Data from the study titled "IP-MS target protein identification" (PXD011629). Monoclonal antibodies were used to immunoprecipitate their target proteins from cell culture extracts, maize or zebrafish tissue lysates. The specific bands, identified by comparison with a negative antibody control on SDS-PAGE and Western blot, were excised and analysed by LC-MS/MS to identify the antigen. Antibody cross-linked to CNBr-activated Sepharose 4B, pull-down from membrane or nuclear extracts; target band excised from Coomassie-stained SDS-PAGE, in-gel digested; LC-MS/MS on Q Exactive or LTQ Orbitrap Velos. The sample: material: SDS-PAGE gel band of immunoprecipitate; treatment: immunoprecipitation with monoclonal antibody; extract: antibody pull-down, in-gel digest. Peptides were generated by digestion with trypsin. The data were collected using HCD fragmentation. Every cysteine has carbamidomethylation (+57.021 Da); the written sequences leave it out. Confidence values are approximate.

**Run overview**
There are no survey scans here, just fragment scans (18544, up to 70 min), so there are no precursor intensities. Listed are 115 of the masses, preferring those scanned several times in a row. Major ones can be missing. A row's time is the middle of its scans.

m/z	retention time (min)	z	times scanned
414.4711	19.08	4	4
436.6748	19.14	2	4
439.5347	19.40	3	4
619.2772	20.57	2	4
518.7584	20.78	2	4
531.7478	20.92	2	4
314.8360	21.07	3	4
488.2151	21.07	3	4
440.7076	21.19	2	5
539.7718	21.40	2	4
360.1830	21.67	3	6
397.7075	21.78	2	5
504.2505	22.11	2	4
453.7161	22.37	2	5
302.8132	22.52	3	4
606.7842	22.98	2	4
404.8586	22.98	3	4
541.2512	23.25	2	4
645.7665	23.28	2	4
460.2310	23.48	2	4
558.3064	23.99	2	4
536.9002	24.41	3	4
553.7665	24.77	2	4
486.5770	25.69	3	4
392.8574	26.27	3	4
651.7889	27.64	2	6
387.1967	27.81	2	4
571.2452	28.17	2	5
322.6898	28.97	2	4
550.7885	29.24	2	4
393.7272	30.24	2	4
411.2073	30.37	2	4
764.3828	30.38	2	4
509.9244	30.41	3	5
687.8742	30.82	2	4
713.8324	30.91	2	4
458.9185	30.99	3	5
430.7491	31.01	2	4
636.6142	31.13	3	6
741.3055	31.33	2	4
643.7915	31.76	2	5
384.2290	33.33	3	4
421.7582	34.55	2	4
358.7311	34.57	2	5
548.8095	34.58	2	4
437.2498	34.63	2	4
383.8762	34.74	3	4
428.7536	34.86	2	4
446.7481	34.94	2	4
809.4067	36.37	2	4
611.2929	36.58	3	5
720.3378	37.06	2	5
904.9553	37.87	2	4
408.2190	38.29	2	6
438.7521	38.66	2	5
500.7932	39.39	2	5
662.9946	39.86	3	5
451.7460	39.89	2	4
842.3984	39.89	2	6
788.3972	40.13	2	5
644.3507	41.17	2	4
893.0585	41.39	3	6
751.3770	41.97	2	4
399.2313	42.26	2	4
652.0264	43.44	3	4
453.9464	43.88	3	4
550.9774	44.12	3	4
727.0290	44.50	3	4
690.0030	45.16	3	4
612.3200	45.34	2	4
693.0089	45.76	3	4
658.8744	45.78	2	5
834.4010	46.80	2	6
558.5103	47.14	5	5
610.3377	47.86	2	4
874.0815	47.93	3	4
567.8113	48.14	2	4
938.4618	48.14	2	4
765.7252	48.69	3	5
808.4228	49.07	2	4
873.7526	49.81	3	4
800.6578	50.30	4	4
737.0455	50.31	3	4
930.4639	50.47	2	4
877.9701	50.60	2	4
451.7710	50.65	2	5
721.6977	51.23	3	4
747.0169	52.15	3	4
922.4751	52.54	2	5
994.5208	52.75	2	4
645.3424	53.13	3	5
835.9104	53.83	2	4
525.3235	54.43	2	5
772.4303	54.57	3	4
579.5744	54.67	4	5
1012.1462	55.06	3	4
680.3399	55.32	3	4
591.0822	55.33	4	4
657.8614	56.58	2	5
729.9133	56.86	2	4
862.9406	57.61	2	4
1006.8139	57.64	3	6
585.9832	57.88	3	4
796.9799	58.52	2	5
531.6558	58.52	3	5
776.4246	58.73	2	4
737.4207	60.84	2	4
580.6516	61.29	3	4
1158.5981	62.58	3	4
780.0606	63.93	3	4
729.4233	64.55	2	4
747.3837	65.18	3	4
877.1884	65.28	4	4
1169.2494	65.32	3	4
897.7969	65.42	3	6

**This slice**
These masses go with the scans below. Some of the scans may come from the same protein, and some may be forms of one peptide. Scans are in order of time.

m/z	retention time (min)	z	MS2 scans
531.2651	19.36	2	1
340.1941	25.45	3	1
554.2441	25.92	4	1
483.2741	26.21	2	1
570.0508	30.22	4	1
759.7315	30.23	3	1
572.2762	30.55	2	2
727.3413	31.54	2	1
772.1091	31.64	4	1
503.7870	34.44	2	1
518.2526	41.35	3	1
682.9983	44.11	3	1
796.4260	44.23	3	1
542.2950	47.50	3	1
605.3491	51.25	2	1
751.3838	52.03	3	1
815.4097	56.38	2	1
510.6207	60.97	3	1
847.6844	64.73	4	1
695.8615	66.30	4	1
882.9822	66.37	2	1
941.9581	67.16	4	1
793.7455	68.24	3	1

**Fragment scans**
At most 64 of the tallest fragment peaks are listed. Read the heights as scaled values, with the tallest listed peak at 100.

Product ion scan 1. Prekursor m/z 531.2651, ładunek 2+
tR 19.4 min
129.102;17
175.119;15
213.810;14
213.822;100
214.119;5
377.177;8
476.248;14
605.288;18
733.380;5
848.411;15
Putative peptide: VNDKEVSDR
Probability: 99%
Other possibilities: none
Source protein: Breakpoint cluster region protein (BCR, P11274, Homo sapiens)
Peak identities: 175.119 [y1], 377.177 [y3], 476.248 [y4], 605.288 [y5], 733.380 [y6], 848.411 [y7], 214.119 [b2]

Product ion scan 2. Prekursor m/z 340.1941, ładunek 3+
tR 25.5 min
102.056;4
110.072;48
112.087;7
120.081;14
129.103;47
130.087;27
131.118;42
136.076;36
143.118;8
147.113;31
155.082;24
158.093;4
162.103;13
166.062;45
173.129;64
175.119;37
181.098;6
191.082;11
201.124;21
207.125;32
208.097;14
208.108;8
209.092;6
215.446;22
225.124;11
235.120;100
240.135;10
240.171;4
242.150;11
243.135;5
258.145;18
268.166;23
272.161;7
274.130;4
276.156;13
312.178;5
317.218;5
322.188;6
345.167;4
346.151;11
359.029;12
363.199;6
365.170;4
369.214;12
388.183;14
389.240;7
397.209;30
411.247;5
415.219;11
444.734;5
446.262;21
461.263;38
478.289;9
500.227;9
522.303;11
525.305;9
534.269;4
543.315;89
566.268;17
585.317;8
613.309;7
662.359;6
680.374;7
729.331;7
Putative peptide: LQPHPGLEK
Probability: 99%
Other possibilities: none
Source protein: Malectin (MLEC, Q14165, Homo sapiens)
Peak identities: 147.113 [y1], 276.156 [y2], 389.240 [y3], 446.262 [y4], 543.315 [y5], 272.161 [y5++], 680.374 [y6], 242.150 [b2], 129.103 [y1-H2O], 130.087 [y1-NH3], 258.145 [y2-H2O], 525.305 [y5-H2O], 662.359 [y6-H2O], 444.734 [y8-NH3++], 225.124 [b2-NH3], 613.309 [b6-NH3], 268.166 [int PGL], 397.209 [int PGLE], 102.056 [Imm-E], 110.072 [Imm-H]

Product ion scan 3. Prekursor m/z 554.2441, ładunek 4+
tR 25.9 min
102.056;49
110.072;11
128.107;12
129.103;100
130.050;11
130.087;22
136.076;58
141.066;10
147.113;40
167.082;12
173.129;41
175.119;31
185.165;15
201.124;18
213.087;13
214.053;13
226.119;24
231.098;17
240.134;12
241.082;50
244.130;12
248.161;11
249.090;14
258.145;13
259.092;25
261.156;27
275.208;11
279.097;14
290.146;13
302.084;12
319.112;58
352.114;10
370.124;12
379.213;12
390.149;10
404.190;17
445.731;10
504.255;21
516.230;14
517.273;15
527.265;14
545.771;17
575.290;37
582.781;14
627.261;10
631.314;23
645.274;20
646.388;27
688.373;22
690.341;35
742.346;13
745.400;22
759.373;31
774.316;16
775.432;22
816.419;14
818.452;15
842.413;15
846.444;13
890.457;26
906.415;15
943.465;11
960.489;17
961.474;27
Putative peptide: KEEEEEEEEYDEGSNLKK
Probability: 99%
Other possibilities: none
Source protein: Malectin (MLEC, Q14165, Homo sapiens)
Peak identities: 147.113 [y1], 275.208 [y2], 646.388 [y6], 775.432 [y7], 890.457 [y8], 445.731 [y8++], 527.265 [y9++], 258.145 [b2], 516.230 [b4], 645.274 [b5], 774.316 [b6], 129.103 [y1-H2O], 130.087 [y1-NH3], 379.213 [y7-H2O++], 582.781 [y10-H2O++], 240.134 [b2-H2O], 627.261 [b5-H2O], 102.056 [Imm-E], 136.076 [Imm-Y]
Probably mixed in: VTM[Oxidation]QNLNDR [z=2] - 175.119 [y1], 201.124 [b2], 290.146 [y2], 404.190 [y3], 517.273 [y4], 631.314 [y5], 759.373 [y6], 906.415 [y7]

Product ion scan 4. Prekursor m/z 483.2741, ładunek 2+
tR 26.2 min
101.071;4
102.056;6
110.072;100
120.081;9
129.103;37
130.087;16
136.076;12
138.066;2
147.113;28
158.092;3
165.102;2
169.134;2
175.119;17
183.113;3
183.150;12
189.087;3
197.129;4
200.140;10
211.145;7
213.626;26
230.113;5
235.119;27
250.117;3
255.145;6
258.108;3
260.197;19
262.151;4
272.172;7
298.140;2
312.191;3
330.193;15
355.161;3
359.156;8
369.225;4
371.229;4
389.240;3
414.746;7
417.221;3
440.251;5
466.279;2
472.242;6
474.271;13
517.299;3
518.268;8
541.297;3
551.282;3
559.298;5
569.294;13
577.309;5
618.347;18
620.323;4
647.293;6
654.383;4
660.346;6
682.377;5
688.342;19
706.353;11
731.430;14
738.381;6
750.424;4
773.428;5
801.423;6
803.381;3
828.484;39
Putative peptide: HPLTQELK
Probability: 99%
Other possibilities: none
Source protein: Small ribosomal subunit protein bS6m (MRPS6, P82932, Homo sapiens)
Peak identities: 147.113 [y1], 260.197 [y2], 389.240 [y3], 517.299 [y4], 618.347 [y5], 731.430 [y6], 828.484 [y7], 414.746 [y7++], 235.119 [b2], 577.309 [b5], 706.353 [b6], 129.103 [y1-H2O], 130.087 [y1-NH3], 371.229 [y3-H2O], 330.193 [b3-H2O], 559.298 [b5-H2O], 688.342 [b6-H2O], 801.423 [b7-H2O], 474.271 [prec-H2O++], 183.150 [int PL-CO], 211.145 [int PL], 230.113 [int TQ], 258.108 [int QE], 312.191 [int PLT], 359.156 [int TQE], 440.251 [int PLTQ], 472.242 [int LTQE], 569.294 [int PLTQE], 682.377 [int PLTQEL], 101.071 [Imm-Q], 102.056 [Imm-E], 110.072 [Imm-H]

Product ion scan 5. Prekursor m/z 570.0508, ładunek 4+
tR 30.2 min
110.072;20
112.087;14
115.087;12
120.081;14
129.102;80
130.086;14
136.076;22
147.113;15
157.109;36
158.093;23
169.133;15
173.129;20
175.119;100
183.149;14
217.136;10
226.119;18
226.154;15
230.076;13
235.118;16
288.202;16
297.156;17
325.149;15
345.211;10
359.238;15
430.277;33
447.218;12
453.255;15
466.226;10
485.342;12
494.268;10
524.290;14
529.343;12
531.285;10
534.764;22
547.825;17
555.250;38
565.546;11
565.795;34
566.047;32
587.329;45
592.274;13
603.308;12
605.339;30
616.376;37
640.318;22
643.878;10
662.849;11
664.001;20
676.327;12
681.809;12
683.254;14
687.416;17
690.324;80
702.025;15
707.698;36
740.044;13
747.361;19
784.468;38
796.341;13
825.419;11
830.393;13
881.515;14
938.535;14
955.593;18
Putative peptide: RPGAAASGERDDRGPPASVAALR
Probability: 99%
Other possibilities: none
Source protein: Breakpoint cluster region protein (BCR, P11274, Homo sapiens)
Peak identities: 175.119 [y1], 288.202 [y2], 359.238 [y3], 430.277 [y4], 529.343 [y5], 616.376 [y6], 687.416 [y7], 784.468 [y8], 881.515 [y9], 938.535 [y10], 547.825 [y11++], 605.339 [y12++], 662.849 [y13++], 494.268 [y14+++], 707.698 [y22+++], 453.255 [b5], 524.290 [b6], 534.764 [b11++], 592.274 [b12++], 447.218 [b13+++], 466.226 [b14+++], 747.361 [b15++], 640.318 [b20+++], 664.001 [b21+++], 157.109 [y1-H2O], 158.093 [y1-NH3], 825.419 [y16-NH3++], 297.156 [b7-H2O++], 690.324 [b14-NH3++], 565.546 [prec-H2O++++], 565.795 [prec-NH3++++], 226.119 [int PGA], 112.087 [Imm-R-NH3], 566.047 [prec-NH3++++ 13C]

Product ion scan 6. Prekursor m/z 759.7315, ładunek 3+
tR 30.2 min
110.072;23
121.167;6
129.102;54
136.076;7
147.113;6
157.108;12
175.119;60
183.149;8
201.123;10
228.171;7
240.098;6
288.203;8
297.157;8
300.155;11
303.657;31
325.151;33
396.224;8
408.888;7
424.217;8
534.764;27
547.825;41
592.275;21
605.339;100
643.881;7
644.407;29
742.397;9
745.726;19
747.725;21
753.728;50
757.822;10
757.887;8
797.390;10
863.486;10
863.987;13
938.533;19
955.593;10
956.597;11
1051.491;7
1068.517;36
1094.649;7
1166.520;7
Same neutral mass as scan 5, at another charge and at about the same time. Shared peaks include scan 5's b11++, b12++, y1, y2, y10, y11++ and y12++.
Putative peptide: RPGAAASGERDDRGPPASVAALR
Probability: 90%
Other possibilities: none
Source protein: Breakpoint cluster region protein (BCR, P11274, Homo sapiens)
Peak identities: 175.119 [y1], 288.203 [y2], 938.533 [y10], 1094.649 [y11], 547.825 [y11++], 605.339 [y12++], 797.390 [b9], 1068.517 [b11], 534.764 [b11++], 592.275 [b12++], 157.108 [y1-H2O], 1051.491 [b11-NH3], 1166.520 [b12-NH3], 753.728 [prec-H2O+++], 297.157 [int PGAA]

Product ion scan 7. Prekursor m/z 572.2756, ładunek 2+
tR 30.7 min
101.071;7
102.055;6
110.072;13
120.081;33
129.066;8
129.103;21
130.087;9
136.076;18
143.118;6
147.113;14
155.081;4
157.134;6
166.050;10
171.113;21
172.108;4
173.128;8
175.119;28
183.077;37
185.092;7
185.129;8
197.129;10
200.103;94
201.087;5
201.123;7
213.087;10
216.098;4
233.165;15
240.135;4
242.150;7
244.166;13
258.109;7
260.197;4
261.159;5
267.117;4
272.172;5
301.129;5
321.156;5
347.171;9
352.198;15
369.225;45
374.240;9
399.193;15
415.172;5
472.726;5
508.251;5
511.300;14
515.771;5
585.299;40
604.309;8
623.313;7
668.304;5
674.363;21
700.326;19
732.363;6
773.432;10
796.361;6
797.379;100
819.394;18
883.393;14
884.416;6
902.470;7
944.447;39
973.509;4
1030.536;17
Putative peptide: AQFPDSEPPR
Probability: 99%
Other possibilities: none
Source protein: Breakpoint cluster region protein (BCR, P11274, Homo sapiens)
Peak identities: 175.119 [y1], 272.172 [y2], 369.225 [y3], 585.299 [y5], 700.326 [y6], 797.379 [y7], 399.193 [y7++], 944.447 [y8], 472.726 [y8++], 200.103 [b2], 347.171 [b3], 352.198 [y3-NH3], 183.077 [b2-NH3], 172.108 [a2], 185.092 [int PD-CO], 213.087 [int PD], 101.071 [Imm-Q], 102.055 [Imm-E], 120.081 [Imm-F]
Probably mixed in: IGAEVYHNLK [z=2] - 147.113 [y1], 171.113 [b2], 242.150 [b3], 260.197 [y2], 374.240 [y3], 511.300 [y4], 674.363 [y5], 773.432 [y6], 902.470 [y7], 973.509 [y8], 1030.536 [y9]

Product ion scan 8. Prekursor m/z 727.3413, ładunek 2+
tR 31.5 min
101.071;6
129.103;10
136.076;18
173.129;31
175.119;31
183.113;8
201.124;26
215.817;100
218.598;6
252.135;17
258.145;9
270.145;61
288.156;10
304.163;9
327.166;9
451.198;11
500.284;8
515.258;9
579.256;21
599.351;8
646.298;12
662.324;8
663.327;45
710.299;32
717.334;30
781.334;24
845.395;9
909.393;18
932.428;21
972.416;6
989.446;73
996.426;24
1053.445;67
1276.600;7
Putative peptide: ISSLGSQAMQM[Oxidation]ER
Probability: 99%
Other possibilities: none
Source protein: Breakpoint cluster region protein (BCR, P11274, Homo sapiens)
Peak identities: 175.119 [y1], 304.163 [y2], 451.198 [y3], 579.256 [y4], 710.299 [y5], 781.334 [y6], 909.393 [y7], 996.426 [y8], 1053.445 [y9], 201.124 [b2], 288.156 [b3], 515.258 [y4-CH4SO], 646.298 [y5-CH4SO], 717.334 [y6-CH4SO], 845.395 [y7-CH4SO], 932.428 [y8-CH4SO], 989.446 [y9-CH4SO], 1276.600 [y12-CH4SO], 183.113 [b2-H2O], 270.145 [b3-H2O], 173.129 [a2], 258.145 [int SLG], 101.071 [Imm-Q]

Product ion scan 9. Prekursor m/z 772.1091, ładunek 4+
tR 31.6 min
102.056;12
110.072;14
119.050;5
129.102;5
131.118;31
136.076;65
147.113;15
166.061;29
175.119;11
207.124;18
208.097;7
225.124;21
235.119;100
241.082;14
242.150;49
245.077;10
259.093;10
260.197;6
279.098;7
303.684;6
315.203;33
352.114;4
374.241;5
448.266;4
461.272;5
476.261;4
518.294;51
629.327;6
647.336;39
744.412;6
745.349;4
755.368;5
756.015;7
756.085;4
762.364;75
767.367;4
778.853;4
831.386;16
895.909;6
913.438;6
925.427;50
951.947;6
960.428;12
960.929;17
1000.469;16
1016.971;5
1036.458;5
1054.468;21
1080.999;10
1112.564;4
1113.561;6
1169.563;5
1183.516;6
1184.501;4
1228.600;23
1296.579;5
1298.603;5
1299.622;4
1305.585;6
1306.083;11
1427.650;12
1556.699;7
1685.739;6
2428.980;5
Compared with scan 2, the neutral mass is about 2066.85 Da heavier. The peaks in common include scan 2's b2 and y1. Moved by the same mass, divided by the ion's charge: scan 2's y5++ to 1305.585 (y22++ here).
Putative peptide: LQPHPGLEKKEEEEEEEEYDEGSNLK
Probability: 90%
Other possibilities: none
Source protein: Malectin (MLEC, Q14165, Homo sapiens)
Peak identities: 147.113 [y1], 260.197 [y2], 374.241 [y3], 461.272 [y4], 518.294 [y5], 647.336 [y6], 762.364 [y7], 925.427 [y8], 1054.468 [y9], 1183.516 [y10], 1305.585 [y22++], 242.150 [b2], 476.261 [b4], 1080.999 [b18++], 129.102 [y1-H2O], 629.327 [y6-H2O], 1036.458 [y9-H2O], 1296.579 [y22-H2O++], 225.124 [b2-NH3], 448.266 [a4], 207.124 [int PH-CO], 235.119 [int PH], 241.082 [int EE-H2O], 245.077 [int DE], 259.093 [int EE], 279.098 [int YD], 102.056 [Imm-E], 110.072 [Imm-H], 136.076 [Imm-Y], 1306.083 [y22++ 13C]

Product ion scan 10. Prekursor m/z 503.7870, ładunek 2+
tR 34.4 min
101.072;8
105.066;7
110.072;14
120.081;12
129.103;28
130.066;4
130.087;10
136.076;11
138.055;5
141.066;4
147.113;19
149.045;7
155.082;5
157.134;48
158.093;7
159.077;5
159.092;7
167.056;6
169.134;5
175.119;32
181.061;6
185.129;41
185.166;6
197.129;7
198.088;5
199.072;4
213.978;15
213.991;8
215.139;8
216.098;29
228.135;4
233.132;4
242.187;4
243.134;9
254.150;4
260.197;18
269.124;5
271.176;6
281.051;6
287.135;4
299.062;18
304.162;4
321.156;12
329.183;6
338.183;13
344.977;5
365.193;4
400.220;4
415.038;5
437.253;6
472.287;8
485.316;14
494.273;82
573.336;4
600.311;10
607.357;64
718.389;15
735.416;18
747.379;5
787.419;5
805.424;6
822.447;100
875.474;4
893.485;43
Putative peptide: LASQLGVYR
Probability: 99%
Other possibilities: none
Source protein: Breakpoint cluster region protein (BCR, P11274, Homo sapiens)
Peak identities: 175.119 [y1], 338.183 [y2], 437.253 [y3], 494.273 [y4], 607.357 [y5], 735.416 [y6], 822.447 [y7], 893.485 [y8], 185.129 [b2], 400.220 [b4], 158.093 [y1-NH3], 321.156 [y2-NH3], 718.389 [y6-NH3], 805.424 [y7-NH3], 875.474 [y8-H2O], 254.150 [b3-H2O], 157.134 [a2], 141.066 [int AS-H2O], 159.077 [int AS], 198.088 [int SQ-H2O], 216.098 [int SQ], 269.124 [int ASQ-H2O], 287.135 [int ASQ], 329.183 [int SQL], 101.072 [Imm-Q], 136.076 [Imm-Y]

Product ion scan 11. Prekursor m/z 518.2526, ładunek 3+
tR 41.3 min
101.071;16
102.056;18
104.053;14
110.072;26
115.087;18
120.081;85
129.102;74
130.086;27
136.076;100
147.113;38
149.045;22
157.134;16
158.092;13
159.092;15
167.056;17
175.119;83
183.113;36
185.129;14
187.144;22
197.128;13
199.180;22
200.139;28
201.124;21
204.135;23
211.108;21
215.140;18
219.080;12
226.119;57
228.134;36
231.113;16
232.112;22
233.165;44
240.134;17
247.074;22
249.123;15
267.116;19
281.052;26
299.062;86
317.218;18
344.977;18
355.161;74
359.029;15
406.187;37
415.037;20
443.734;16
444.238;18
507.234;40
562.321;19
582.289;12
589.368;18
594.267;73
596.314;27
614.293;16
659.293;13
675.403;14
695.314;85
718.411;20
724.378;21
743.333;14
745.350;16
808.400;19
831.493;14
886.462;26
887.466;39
Putative peptide: LNPQEYLTSTACR
Probability: 99%
Other possibilities: none
Source protein: SWI/SNF complex subunit SMARCC1 (SMARCC1, Q92922, Homo sapiens) (or a close relative)
Peak identities: 175.119 [y1], 406.187 [y3], 507.234 [y4], 594.267 [y5], 695.314 [y6], 808.400 [y7], 228.134 [b2], 582.289 [b5], 745.350 [b6], 158.092 [y1-NH3], 211.108 [b2-NH3], 200.139 [a2], 355.161 [int PQE], 101.071 [Imm-Q], 102.056 [Imm-E], 136.076 [Imm-Y]

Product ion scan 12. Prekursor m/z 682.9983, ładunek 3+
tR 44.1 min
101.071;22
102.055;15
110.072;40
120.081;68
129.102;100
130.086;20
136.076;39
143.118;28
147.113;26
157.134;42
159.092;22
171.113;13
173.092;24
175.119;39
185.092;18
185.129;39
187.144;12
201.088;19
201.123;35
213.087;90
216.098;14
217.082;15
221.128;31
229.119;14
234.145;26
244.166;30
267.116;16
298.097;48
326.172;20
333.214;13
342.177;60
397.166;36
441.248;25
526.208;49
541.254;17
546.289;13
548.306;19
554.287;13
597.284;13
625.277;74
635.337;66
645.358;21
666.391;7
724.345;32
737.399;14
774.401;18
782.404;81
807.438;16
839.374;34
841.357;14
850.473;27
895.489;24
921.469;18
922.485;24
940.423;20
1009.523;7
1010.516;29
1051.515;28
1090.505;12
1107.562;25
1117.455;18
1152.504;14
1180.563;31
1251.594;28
Putative peptide: CHVEVVDTPDIFSSQVSK
Probability: 99%
Other possibilities: none
Source protein: GTPase IMAP family member 1 (GIMAP1, Q8WWP7, Homo sapiens)
Peak identities: 147.113 [y1], 234.145 [y2], 333.214 [y3], 548.306 [y5], 635.337 [y6], 782.404 [y7], 895.489 [y8], 1010.516 [y9], 1107.562 [y10], 554.287 [y10++], 298.097 [b2], 397.166 [b3], 526.208 [b4], 625.277 [b5], 724.345 [b6], 839.374 [b7], 940.423 [b8], 1152.504 [b10], 129.102 [y1-H2O], 130.086 [y1-NH3], 597.284 [a5], 185.092 [int PD-CO], 201.123 [int VE-CO], 213.087 [int PD], 216.098 [int SQ], 217.082 [int DT], 229.119 [int VE], 326.172 [int PDI], 101.071 [Imm-Q], 102.055 [Imm-E], 110.072 [Imm-H], 120.081 [Imm-F]

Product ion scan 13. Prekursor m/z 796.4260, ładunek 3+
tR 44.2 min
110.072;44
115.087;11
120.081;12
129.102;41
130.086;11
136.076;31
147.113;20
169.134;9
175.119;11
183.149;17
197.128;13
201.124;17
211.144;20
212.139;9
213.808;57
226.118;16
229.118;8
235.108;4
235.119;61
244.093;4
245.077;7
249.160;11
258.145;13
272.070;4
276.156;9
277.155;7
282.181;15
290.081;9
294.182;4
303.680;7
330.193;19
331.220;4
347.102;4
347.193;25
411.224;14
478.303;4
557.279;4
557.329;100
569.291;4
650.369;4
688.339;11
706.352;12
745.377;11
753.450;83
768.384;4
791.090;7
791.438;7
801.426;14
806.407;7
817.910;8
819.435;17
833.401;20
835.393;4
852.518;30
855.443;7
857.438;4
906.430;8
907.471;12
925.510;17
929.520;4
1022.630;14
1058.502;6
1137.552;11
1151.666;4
Compared with scan 4, the neutral mass is about 1421.72 Da heavier. The peaks in common include that scan's b2, b6 and y1.
Putative peptide: HPLTQELKECEGIVPVPLAEK
Probability: 99%
Other possibilities: none
Source protein: Small ribosomal subunit protein bS6m (MRPS6, P82932, Homo sapiens)
Peak identities: 147.113 [y1], 276.156 [y2], 347.193 [y3], 557.329 [y5], 753.450 [y7], 852.518 [y8], 1022.630 [y10], 1151.666 [y11], 235.119 [b2], 706.352 [b6], 819.435 [b7], 768.384 [b13++], 817.910 [b14++], 129.102 [y1-H2O], 130.086 [y1-NH3], 258.145 [y2-H2O], 330.193 [b3-H2O], 688.339 [b6-H2O], 801.426 [b7-H2O], 929.520 [b8-H2O], 857.438 [b15-H2O++], 791.438 [a7], 169.134 [int VP-CO], 183.149 [int PL-CO], 197.128 [int VP], 211.144 [int PL], 272.070 [int EC-H2O], 282.181 [int PLA], 290.081 [int EC], 294.182 [int PVP], 347.102 [int CEG], 411.224 [int PLAE], 478.303 [int PVPLA], 569.291 [int PLTQE], 110.072 [Imm-H]

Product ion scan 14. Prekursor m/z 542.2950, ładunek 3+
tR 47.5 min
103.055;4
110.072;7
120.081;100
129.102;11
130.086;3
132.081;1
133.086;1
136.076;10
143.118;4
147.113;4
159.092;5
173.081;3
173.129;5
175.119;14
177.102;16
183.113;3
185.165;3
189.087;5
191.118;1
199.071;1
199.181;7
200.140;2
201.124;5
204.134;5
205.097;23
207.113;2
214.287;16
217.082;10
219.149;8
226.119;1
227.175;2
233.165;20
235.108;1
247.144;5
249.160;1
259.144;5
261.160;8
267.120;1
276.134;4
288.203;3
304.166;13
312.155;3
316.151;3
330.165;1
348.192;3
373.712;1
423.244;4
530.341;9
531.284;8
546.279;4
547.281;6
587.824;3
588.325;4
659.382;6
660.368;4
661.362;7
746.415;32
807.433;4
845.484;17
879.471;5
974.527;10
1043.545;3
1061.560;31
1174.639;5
Putative peptide: FGVFLSEVSENKLR
Probability: 99%
Other possibilities: none
Source protein: Volume-regulated anion channel subunit LRRC8D (LRRC8D, Q7L1W4, Homo sapiens)
Peak identities: 175.119 [y1], 288.203 [y2], 530.341 [y4], 659.382 [y5], 746.415 [y6], 373.712 [y6++], 845.484 [y7], 423.244 [y7++], 974.527 [y8], 1061.560 [y9], 531.284 [y9++], 1174.639 [y10], 587.824 [y10++], 661.362 [y11++], 205.097 [b2], 304.166 [b3], 200.140 [y3-NH3++], 1043.545 [y9-H2O], 177.102 [a2], 173.129 [int LS-CO], 183.113 [int LS-H2O], 189.087 [int SE-CO], 199.071 [int SE-H2O], 201.124 [int LS], 217.082 [int SE], 219.149 [int VF-CO], 233.165 [int FL-CO], 247.144 [int VF], 261.160 [int FL], 312.155 [int LSE-H2O], 316.151 [int SEV], 330.165 [int LSE], 348.192 [int FLS], 120.081 [Imm-F], 588.325 [y10++ 13C]

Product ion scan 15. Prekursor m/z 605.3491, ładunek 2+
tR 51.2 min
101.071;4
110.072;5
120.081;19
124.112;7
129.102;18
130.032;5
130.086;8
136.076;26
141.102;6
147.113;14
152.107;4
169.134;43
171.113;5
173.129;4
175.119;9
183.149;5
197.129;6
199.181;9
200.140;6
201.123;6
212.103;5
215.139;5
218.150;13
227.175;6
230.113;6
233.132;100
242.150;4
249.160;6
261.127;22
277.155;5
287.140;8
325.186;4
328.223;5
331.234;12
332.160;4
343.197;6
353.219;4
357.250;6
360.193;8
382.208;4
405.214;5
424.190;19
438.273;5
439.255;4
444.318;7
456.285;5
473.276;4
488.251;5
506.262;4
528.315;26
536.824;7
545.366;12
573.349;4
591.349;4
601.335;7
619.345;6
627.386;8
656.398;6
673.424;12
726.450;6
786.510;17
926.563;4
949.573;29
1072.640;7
Putative peptide: M[Oxidation]IYLQTLLAK
Probability: 99%
Other possibilities: none
Source protein: Breakpoint cluster region protein (BCR, P11274, Homo sapiens)
Peak identities: 147.113 [y1], 218.150 [y2], 331.234 [y3], 444.318 [y4], 545.366 [y5], 673.424 [y6], 786.510 [y7], 949.573 [y8], 261.127 [b2], 424.190 [b3], 129.102 [y1-H2O], 130.086 [y1-NH3], 200.140 [y2-H2O], 201.123 [y2-NH3], 656.398 [y6-NH3], 197.129 [b2-CH4SO], 360.193 [b3-CH4SO], 473.276 [b4-CH4SO], 601.335 [b5-CH4SO], 233.132 [a2], 573.349 [prec-CH4SO++], 199.181 [int LL-CO], 212.103 [int QT-H2O], 215.139 [int TL], 227.175 [int LL], 230.113 [int QT], 242.150 [int LQ], 249.160 [int IY-CO], 277.155 [int IY], 325.186 [int LQT-H2O], 328.223 [int TLL], 343.197 [int LQT], 405.214 [int YLQ], 456.285 [int LQTL], 506.262 [int YLQT], 101.071 [Imm-Q], 136.076 [Imm-Y]

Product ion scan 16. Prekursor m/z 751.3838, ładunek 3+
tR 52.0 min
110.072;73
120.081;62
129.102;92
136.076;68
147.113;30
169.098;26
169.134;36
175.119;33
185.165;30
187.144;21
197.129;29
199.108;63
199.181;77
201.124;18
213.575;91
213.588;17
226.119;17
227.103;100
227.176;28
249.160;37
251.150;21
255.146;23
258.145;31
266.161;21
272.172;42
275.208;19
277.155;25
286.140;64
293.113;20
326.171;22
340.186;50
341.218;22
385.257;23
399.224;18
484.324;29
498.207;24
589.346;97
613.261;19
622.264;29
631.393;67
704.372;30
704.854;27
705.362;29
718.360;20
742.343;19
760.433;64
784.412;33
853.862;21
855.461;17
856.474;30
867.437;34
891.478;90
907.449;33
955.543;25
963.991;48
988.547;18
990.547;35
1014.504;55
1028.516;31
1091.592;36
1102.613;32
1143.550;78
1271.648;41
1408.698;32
Putative peptide: VPELYEIHKEFYDGLFPR
Probability: 99%
Other possibilities: none
Source protein: Breakpoint cluster region protein (BCR, P11274, Homo sapiens)
Peak identities: 175.119 [y1], 272.172 [y2], 589.346 [y5], 704.372 [y6], 867.437 [y7], 1014.504 [y8], 1143.550 [y9], 1271.648 [y10], 1408.698 [y11], 704.854 [y11++], 907.449 [y14++], 963.991 [y15++], 1028.516 [y16++], 718.360 [y17+++], 197.129 [b2], 326.171 [b3], 255.146 [y2-NH3], 1091.592 [b9-H2O], 169.134 [a2], 286.140 [int DGL], 340.186 [int PEL], 110.072 [Imm-H], 120.081 [Imm-F], 136.076 [Imm-Y], 705.362 [y11++ 13C]

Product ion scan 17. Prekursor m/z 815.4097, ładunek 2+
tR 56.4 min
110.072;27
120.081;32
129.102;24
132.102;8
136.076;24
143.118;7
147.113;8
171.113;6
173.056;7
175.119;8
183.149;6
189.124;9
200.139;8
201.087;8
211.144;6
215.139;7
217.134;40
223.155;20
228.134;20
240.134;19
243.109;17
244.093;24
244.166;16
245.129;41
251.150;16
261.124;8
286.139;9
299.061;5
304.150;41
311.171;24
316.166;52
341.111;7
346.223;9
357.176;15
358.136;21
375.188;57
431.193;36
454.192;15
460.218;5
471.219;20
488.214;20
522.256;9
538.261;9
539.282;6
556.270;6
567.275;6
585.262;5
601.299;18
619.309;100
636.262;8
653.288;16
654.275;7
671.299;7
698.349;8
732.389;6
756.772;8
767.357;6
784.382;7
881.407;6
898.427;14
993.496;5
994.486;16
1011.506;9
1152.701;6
Putative peptide: EALNQDINIPFAN[Deamidated]GI
Probability: 99%
Other possibilities: none
Source protein: Volume-regulated anion channel subunit LRRC8D (LRRC8D, Q7L1W4, Homo sapiens)
Peak identities: 132.102 [y1], 189.124 [y2], 304.150 [y3], 375.188 [y4], 522.256 [y5], 619.309 [y6], 732.389 [y7], 201.087 [b2], 556.270 [b5], 671.299 [b6], 784.382 [b7], 898.427 [b8], 1011.506 [b9], 171.113 [y2-H2O], 286.139 [y3-H2O], 357.176 [y4-H2O], 538.261 [b5-H2O], 653.288 [b6-H2O], 654.275 [b6-NH3], 767.357 [b7-NH3], 881.407 [b8-NH3], 993.496 [b9-H2O], 994.486 [b9-NH3], 244.093 [int AN[Deamidated]G], 316.166 [int PFA], 358.136 [int NQD], 431.193 [int PFAN[Deamidated]], 471.219 [int LNQD], 488.214 [int PFAN[Deamidated]G], 120.081 [Imm-F]

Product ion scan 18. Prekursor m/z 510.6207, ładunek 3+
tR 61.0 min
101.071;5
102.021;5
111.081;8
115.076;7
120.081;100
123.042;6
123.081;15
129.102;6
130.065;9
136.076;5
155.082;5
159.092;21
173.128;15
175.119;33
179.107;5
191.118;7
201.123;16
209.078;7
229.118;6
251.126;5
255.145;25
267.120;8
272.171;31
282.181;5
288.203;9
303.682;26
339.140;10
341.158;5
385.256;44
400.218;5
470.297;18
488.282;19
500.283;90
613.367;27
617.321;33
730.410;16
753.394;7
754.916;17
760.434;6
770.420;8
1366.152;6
Putative peptide: KLDLWNFLDIPR
Probability: 50%
Other possibilities: KLDLWNFLDLPR, probability 50%
Mass alone cannot separate the I and L versions.
Source protein: Rho guanine nucleotide exchange factor 3 (ARHGEF3, Q9NR81, Homo sapiens)
Peak identities (top candidate): 175.119 [y1], 272.171 [y2], 385.256 [y3], 500.283 [y4], 613.367 [y5], 760.434 [y6], 179.107 [b3++], 470.297 [b4], 770.420 [b6], 255.145 [y2-NH3], 753.394 [b6-NH3], 201.123 [int LD-CO], 229.118 [int LD], 120.081 [Imm-F], 159.092 [Imm-W]

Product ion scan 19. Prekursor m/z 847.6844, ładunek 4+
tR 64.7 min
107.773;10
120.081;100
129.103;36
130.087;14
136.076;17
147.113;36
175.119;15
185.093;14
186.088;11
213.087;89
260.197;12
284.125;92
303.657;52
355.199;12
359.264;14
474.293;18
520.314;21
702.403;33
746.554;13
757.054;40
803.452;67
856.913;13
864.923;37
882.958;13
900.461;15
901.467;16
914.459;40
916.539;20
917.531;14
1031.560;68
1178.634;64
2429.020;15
Putative peptide: NAQDKQELHLFM[Oxidation]LSGVPDAVFDLTDLDVLK
Probability: 90%
Other possibilities: none
Source protein: Volume-regulated anion channel subunit LRRC8D (LRRC8D, Q7L1W4, Homo sapiens)
Peak identities: 147.113 [y1], 260.197 [y2], 359.264 [y3], 474.293 [y4], 702.403 [y6], 803.452 [y7], 916.539 [y8], 1031.560 [y9], 1178.634 [y10], 186.088 [b2], 864.923 [b15++], 914.459 [b16++], 129.103 [y1-H2O], 130.087 [y1-NH3], 185.093 [int PD-CO], 213.087 [int PD], 284.125 [int PDA], 120.081 [Imm-F]

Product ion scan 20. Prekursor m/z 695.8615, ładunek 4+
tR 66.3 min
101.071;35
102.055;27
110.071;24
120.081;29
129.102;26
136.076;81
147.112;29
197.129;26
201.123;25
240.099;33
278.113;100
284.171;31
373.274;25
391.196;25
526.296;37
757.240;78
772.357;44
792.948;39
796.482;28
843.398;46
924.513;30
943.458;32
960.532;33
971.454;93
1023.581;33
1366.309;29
Putative peptide: ATGREQEAQVEQLLGM[Oxidation]VEGLVLEHK
Probability: 90%
Other possibilities: none
Source protein: GTPase IMAP family member 1 (GIMAP1, Q8WWP7, Homo sapiens)
Peak identities: 147.112 [y1], 284.171 [y2], 526.296 [y4], 924.513 [y8], 1023.581 [y9], 772.357 [b7], 843.398 [b8], 971.454 [b9], 129.102 [y1-H2O], 943.458 [a9], 101.071 [Imm-Q], 102.055 [Imm-E], 110.071 [Imm-H]

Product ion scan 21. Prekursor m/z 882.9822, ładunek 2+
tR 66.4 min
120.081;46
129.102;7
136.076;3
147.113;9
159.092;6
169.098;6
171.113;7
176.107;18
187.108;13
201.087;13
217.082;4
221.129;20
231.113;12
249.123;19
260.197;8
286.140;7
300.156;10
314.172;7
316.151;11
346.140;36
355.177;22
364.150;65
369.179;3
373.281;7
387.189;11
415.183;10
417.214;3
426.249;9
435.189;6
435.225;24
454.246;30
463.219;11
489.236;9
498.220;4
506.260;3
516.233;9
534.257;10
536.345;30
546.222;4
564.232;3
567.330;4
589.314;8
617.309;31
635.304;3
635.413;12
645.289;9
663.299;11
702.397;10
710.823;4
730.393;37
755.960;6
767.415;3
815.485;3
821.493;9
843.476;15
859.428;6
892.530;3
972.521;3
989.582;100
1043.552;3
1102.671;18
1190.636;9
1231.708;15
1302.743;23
Putative peptide: FTDVAEIPAWVYLLK
Probability: 99%
Other possibilities: none
Source protein: Volume-regulated anion channel subunit LRRC8D (LRRC8D, Q7L1W4, Homo sapiens)
Peak identities: 147.113 [y1], 260.197 [y2], 373.281 [y3], 536.345 [y4], 635.413 [y5], 821.493 [y6], 892.530 [y7], 989.582 [y8], 1102.671 [y9], 1231.708 [y10], 1302.743 [y11], 249.123 [b2], 364.150 [b3], 463.219 [b4], 534.257 [b5], 663.299 [b6], 129.102 [y1-H2O], 231.113 [b2-H2O], 346.140 [b3-H2O], 645.289 [b6-H2O], 221.129 [a2], 435.225 [a4], 506.260 [a5], 635.304 [a6], 169.098 [int PA], 171.113 [int VA], 201.087 [int AE], 217.082 [int TD], 286.140 [int DVA], 300.156 [int VAE], 314.172 [int AEI], 316.151 [int TDV], 355.177 [int PAW], 387.189 [int TDVA], 415.183 [int DVAE], 454.246 [int PAWV], 617.309 [int PAWVY], 730.393 [int PAWVYL], 120.081 [Imm-F], 136.076 [Imm-Y], 159.092 [Imm-W]

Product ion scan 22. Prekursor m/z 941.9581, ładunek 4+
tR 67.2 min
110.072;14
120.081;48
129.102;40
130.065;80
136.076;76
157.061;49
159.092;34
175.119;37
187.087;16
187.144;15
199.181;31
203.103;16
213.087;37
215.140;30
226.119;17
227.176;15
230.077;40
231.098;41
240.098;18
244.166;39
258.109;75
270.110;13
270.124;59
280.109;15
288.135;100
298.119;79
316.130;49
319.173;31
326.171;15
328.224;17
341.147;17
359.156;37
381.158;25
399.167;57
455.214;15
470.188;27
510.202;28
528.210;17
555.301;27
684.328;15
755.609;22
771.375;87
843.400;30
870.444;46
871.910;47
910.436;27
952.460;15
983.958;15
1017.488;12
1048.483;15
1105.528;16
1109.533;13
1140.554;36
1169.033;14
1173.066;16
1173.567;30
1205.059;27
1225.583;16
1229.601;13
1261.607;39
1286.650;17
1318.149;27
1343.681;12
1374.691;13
Putative peptide: EWTEQETLLLLEALEM[Oxidation]YKDDWNKVSEHVGSR
Probability: 90%
Other possibilities: none
Source protein: SWI/SNF complex subunit SMARCC1 (SMARCC1, Q92922, Homo sapiens) (or a close relative)
Peak identities: 175.119 [y1], 319.173 [y3], 555.301 [y5], 771.375 [y7], 870.444 [y8], 910.436 [y15++], 983.958 [y16++], 1048.483 [y17++], 1205.059 [y20++], 1261.607 [y21++], 1318.149 [y22++], 1374.691 [y23++], 316.130 [b2], 1173.066 [y20-CH4SO++], 1229.601 [y21-CH4SO++], 298.119 [b2-H2O], 399.167 [b3-H2O], 528.210 [b4-H2O], 1225.583 [b20-NH3++], 288.135 [a2], 187.144 [int TL-CO], 199.181 [int LL-CO], 203.103 [int TE-CO], 213.087 [int TE-H2O], 215.140 [int TL], 227.176 [int LL], 231.098 [int TE], 240.098 [int EQ-H2O], 258.109 [int EQ], 328.224 [int TLL], 341.147 [int TEQ-H2O], 359.156 [int TEQ], 110.072 [Imm-H], 136.076 [Imm-Y], 159.092 [Imm-W], 1173.567 [y20-CH4SO++ 13C]

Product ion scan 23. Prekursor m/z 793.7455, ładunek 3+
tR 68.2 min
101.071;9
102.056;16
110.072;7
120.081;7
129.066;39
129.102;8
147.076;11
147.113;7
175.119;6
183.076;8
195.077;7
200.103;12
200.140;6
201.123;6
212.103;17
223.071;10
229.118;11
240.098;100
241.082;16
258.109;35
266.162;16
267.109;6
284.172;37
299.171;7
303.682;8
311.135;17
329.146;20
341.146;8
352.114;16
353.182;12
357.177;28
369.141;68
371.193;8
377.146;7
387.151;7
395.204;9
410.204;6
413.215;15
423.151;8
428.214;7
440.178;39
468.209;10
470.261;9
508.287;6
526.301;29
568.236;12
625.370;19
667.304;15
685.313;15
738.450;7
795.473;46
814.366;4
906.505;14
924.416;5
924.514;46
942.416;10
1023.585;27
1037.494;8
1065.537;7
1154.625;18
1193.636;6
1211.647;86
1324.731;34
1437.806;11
Relative to scan 20, the neutral mass is about 401.20 Da lighter. The peaks in common include scan 20's y1, y2, y4, y8 and y9.
Putative peptide: EQEAQVEQLLGMVEGLVLEHK
Probability: 99%
Other possibilities: none
Source protein: GTPase IMAP family member 1 (GIMAP1, Q8WWP7, Homo sapiens)
Peak identities: 147.113 [y1], 284.172 [y2], 413.215 [y3], 526.301 [y4], 625.370 [y5], 738.450 [y6], 795.473 [y7], 924.514 [y8], 1023.585 [y9], 1154.625 [y10], 1211.647 [y11], 1324.731 [y12], 1437.806 [y13], 258.109 [b2], 387.151 [b3], 685.313 [b6], 814.366 [b7], 942.416 [b8], 129.102 [y1-H2O], 266.162 [y2-H2O], 395.204 [y3-H2O], 508.287 [y4-H2O], 906.505 [y8-H2O], 1193.636 [y11-H2O], 240.098 [b2-H2O], 241.082 [b2-NH3], 369.141 [b3-H2O], 440.178 [b4-H2O], 568.236 [b5-H2O], 667.304 [b6-H2O], 924.416 [b8-H2O], 1037.494 [b9-H2O], 102.056 [a1], 200.103 [int AQ], 201.123 [int VE-CO], 229.118 [int VE], 267.109 [int EH], 299.171 [int AQV], 311.135 [int QEA-H2O], 329.146 [int QEA], 353.182 [int EQL-H2O], 357.177 [int QVE], 371.193 [int EQL], 428.214 [int EAQV], 470.261 [int VEQL], 101.071 [Imm-Q], 110.072 [Imm-H]

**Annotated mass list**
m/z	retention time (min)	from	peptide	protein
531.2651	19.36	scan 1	VNDKEVSDR	BCR
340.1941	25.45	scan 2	LQPHPGLEK	MLEC
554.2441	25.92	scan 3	KEEEEEEEEYDEGSNLKK	MLEC
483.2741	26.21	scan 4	HPLTQELK	MRPS6
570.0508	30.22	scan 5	RPGAAASGERDDRGPPASVAALR	BCR
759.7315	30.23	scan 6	RPGAAASGERDDRGPPASVAALR	BCR
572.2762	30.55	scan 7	AQFPDSEPPR	BCR
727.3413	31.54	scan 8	ISSLGSQAMQM[Oxidation]ER	BCR
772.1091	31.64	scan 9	LQPHPGLEKKEEEEEEEEYDEGSNLK	MLEC
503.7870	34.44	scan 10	LASQLGVYR	BCR
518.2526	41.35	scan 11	LNPQEYLTSTACR	SMARCC1 (or a close relative)
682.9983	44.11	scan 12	CHVEVVDTPDIFSSQVSK	GIMAP1
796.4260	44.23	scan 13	HPLTQELKECEGIVPVPLAEK	MRPS6
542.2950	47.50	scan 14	FGVFLSEVSENKLR	LRRC8D
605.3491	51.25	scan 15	M[Oxidation]IYLQTLLAK	BCR
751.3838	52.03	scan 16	VPELYEIHKEFYDGLFPR	BCR
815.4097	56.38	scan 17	EALNQDINIPFAN[Deamidated]GI	LRRC8D
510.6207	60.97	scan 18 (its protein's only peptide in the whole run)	KLDLWNFLDIPR (I or L uncertain)	ARHGEF3 (rests on one peptide)
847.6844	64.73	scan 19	NAQDKQELHLFM[Oxidation]LSGVPDAVFDLTDLDVLK	LRRC8D
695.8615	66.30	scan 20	ATGREQEAQVEQLLGM[Oxidation]VEGLVLEHK	GIMAP1
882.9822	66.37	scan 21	FTDVAEIPAWVYLLK	LRRC8D
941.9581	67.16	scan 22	EWTEQETLLLLEALEM[Oxidation]YKDDWNKVSEHVGSR	SMARCC1 (or a close relative)
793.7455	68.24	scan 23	EQEAQVEQLLGMVEGLVLEHK	GIMAP1

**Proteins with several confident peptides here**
- Scans 1, 5, 6, 7, 8, 10, 15 and 16: 7 peptides of Breakpoint cluster region protein (BCR, P11274, Homo sapiens). These scans cover residues 13-22, 56-65, 133-155, 191-212, 550-567 and 584-592 of its 1271 residues.
- Scans 2, 3 and 9: 3 peptides of Malectin (MLEC, Q14165, Homo sapiens). These scans cover residues 221-247 of its 292 residues.
- Scans 4 and 13: 2 peptides of Small ribosomal subunit protein bS6m (MRPS6, P82932, Homo sapiens). These scans cover residues 96-116 of its 125 residues.
- Scans 11 and 22: 2 peptides of SWI/SNF complex subunit SMARCC1 (SMARCC1, Q92922, Homo sapiens). These scans cover residues 500-512 and 622-652 of its 1105 residues. Each could also come from a close relative.
- Scans 12, 20 and 23: 3 peptides of GTPase IMAP family member 1 (GIMAP1, Q8WWP7, Homo sapiens). These scans cover residues 76-93 and 192-216 of its 306 residues.
- Scans 14, 17, 19 and 21: 4 peptides of Volume-regulated anion channel subunit LRRC8D (LRRC8D, Q7L1W4, Homo sapiens). These scans cover residues 434-447, 467-496, 546-560 and 844-858 of its 858 residues.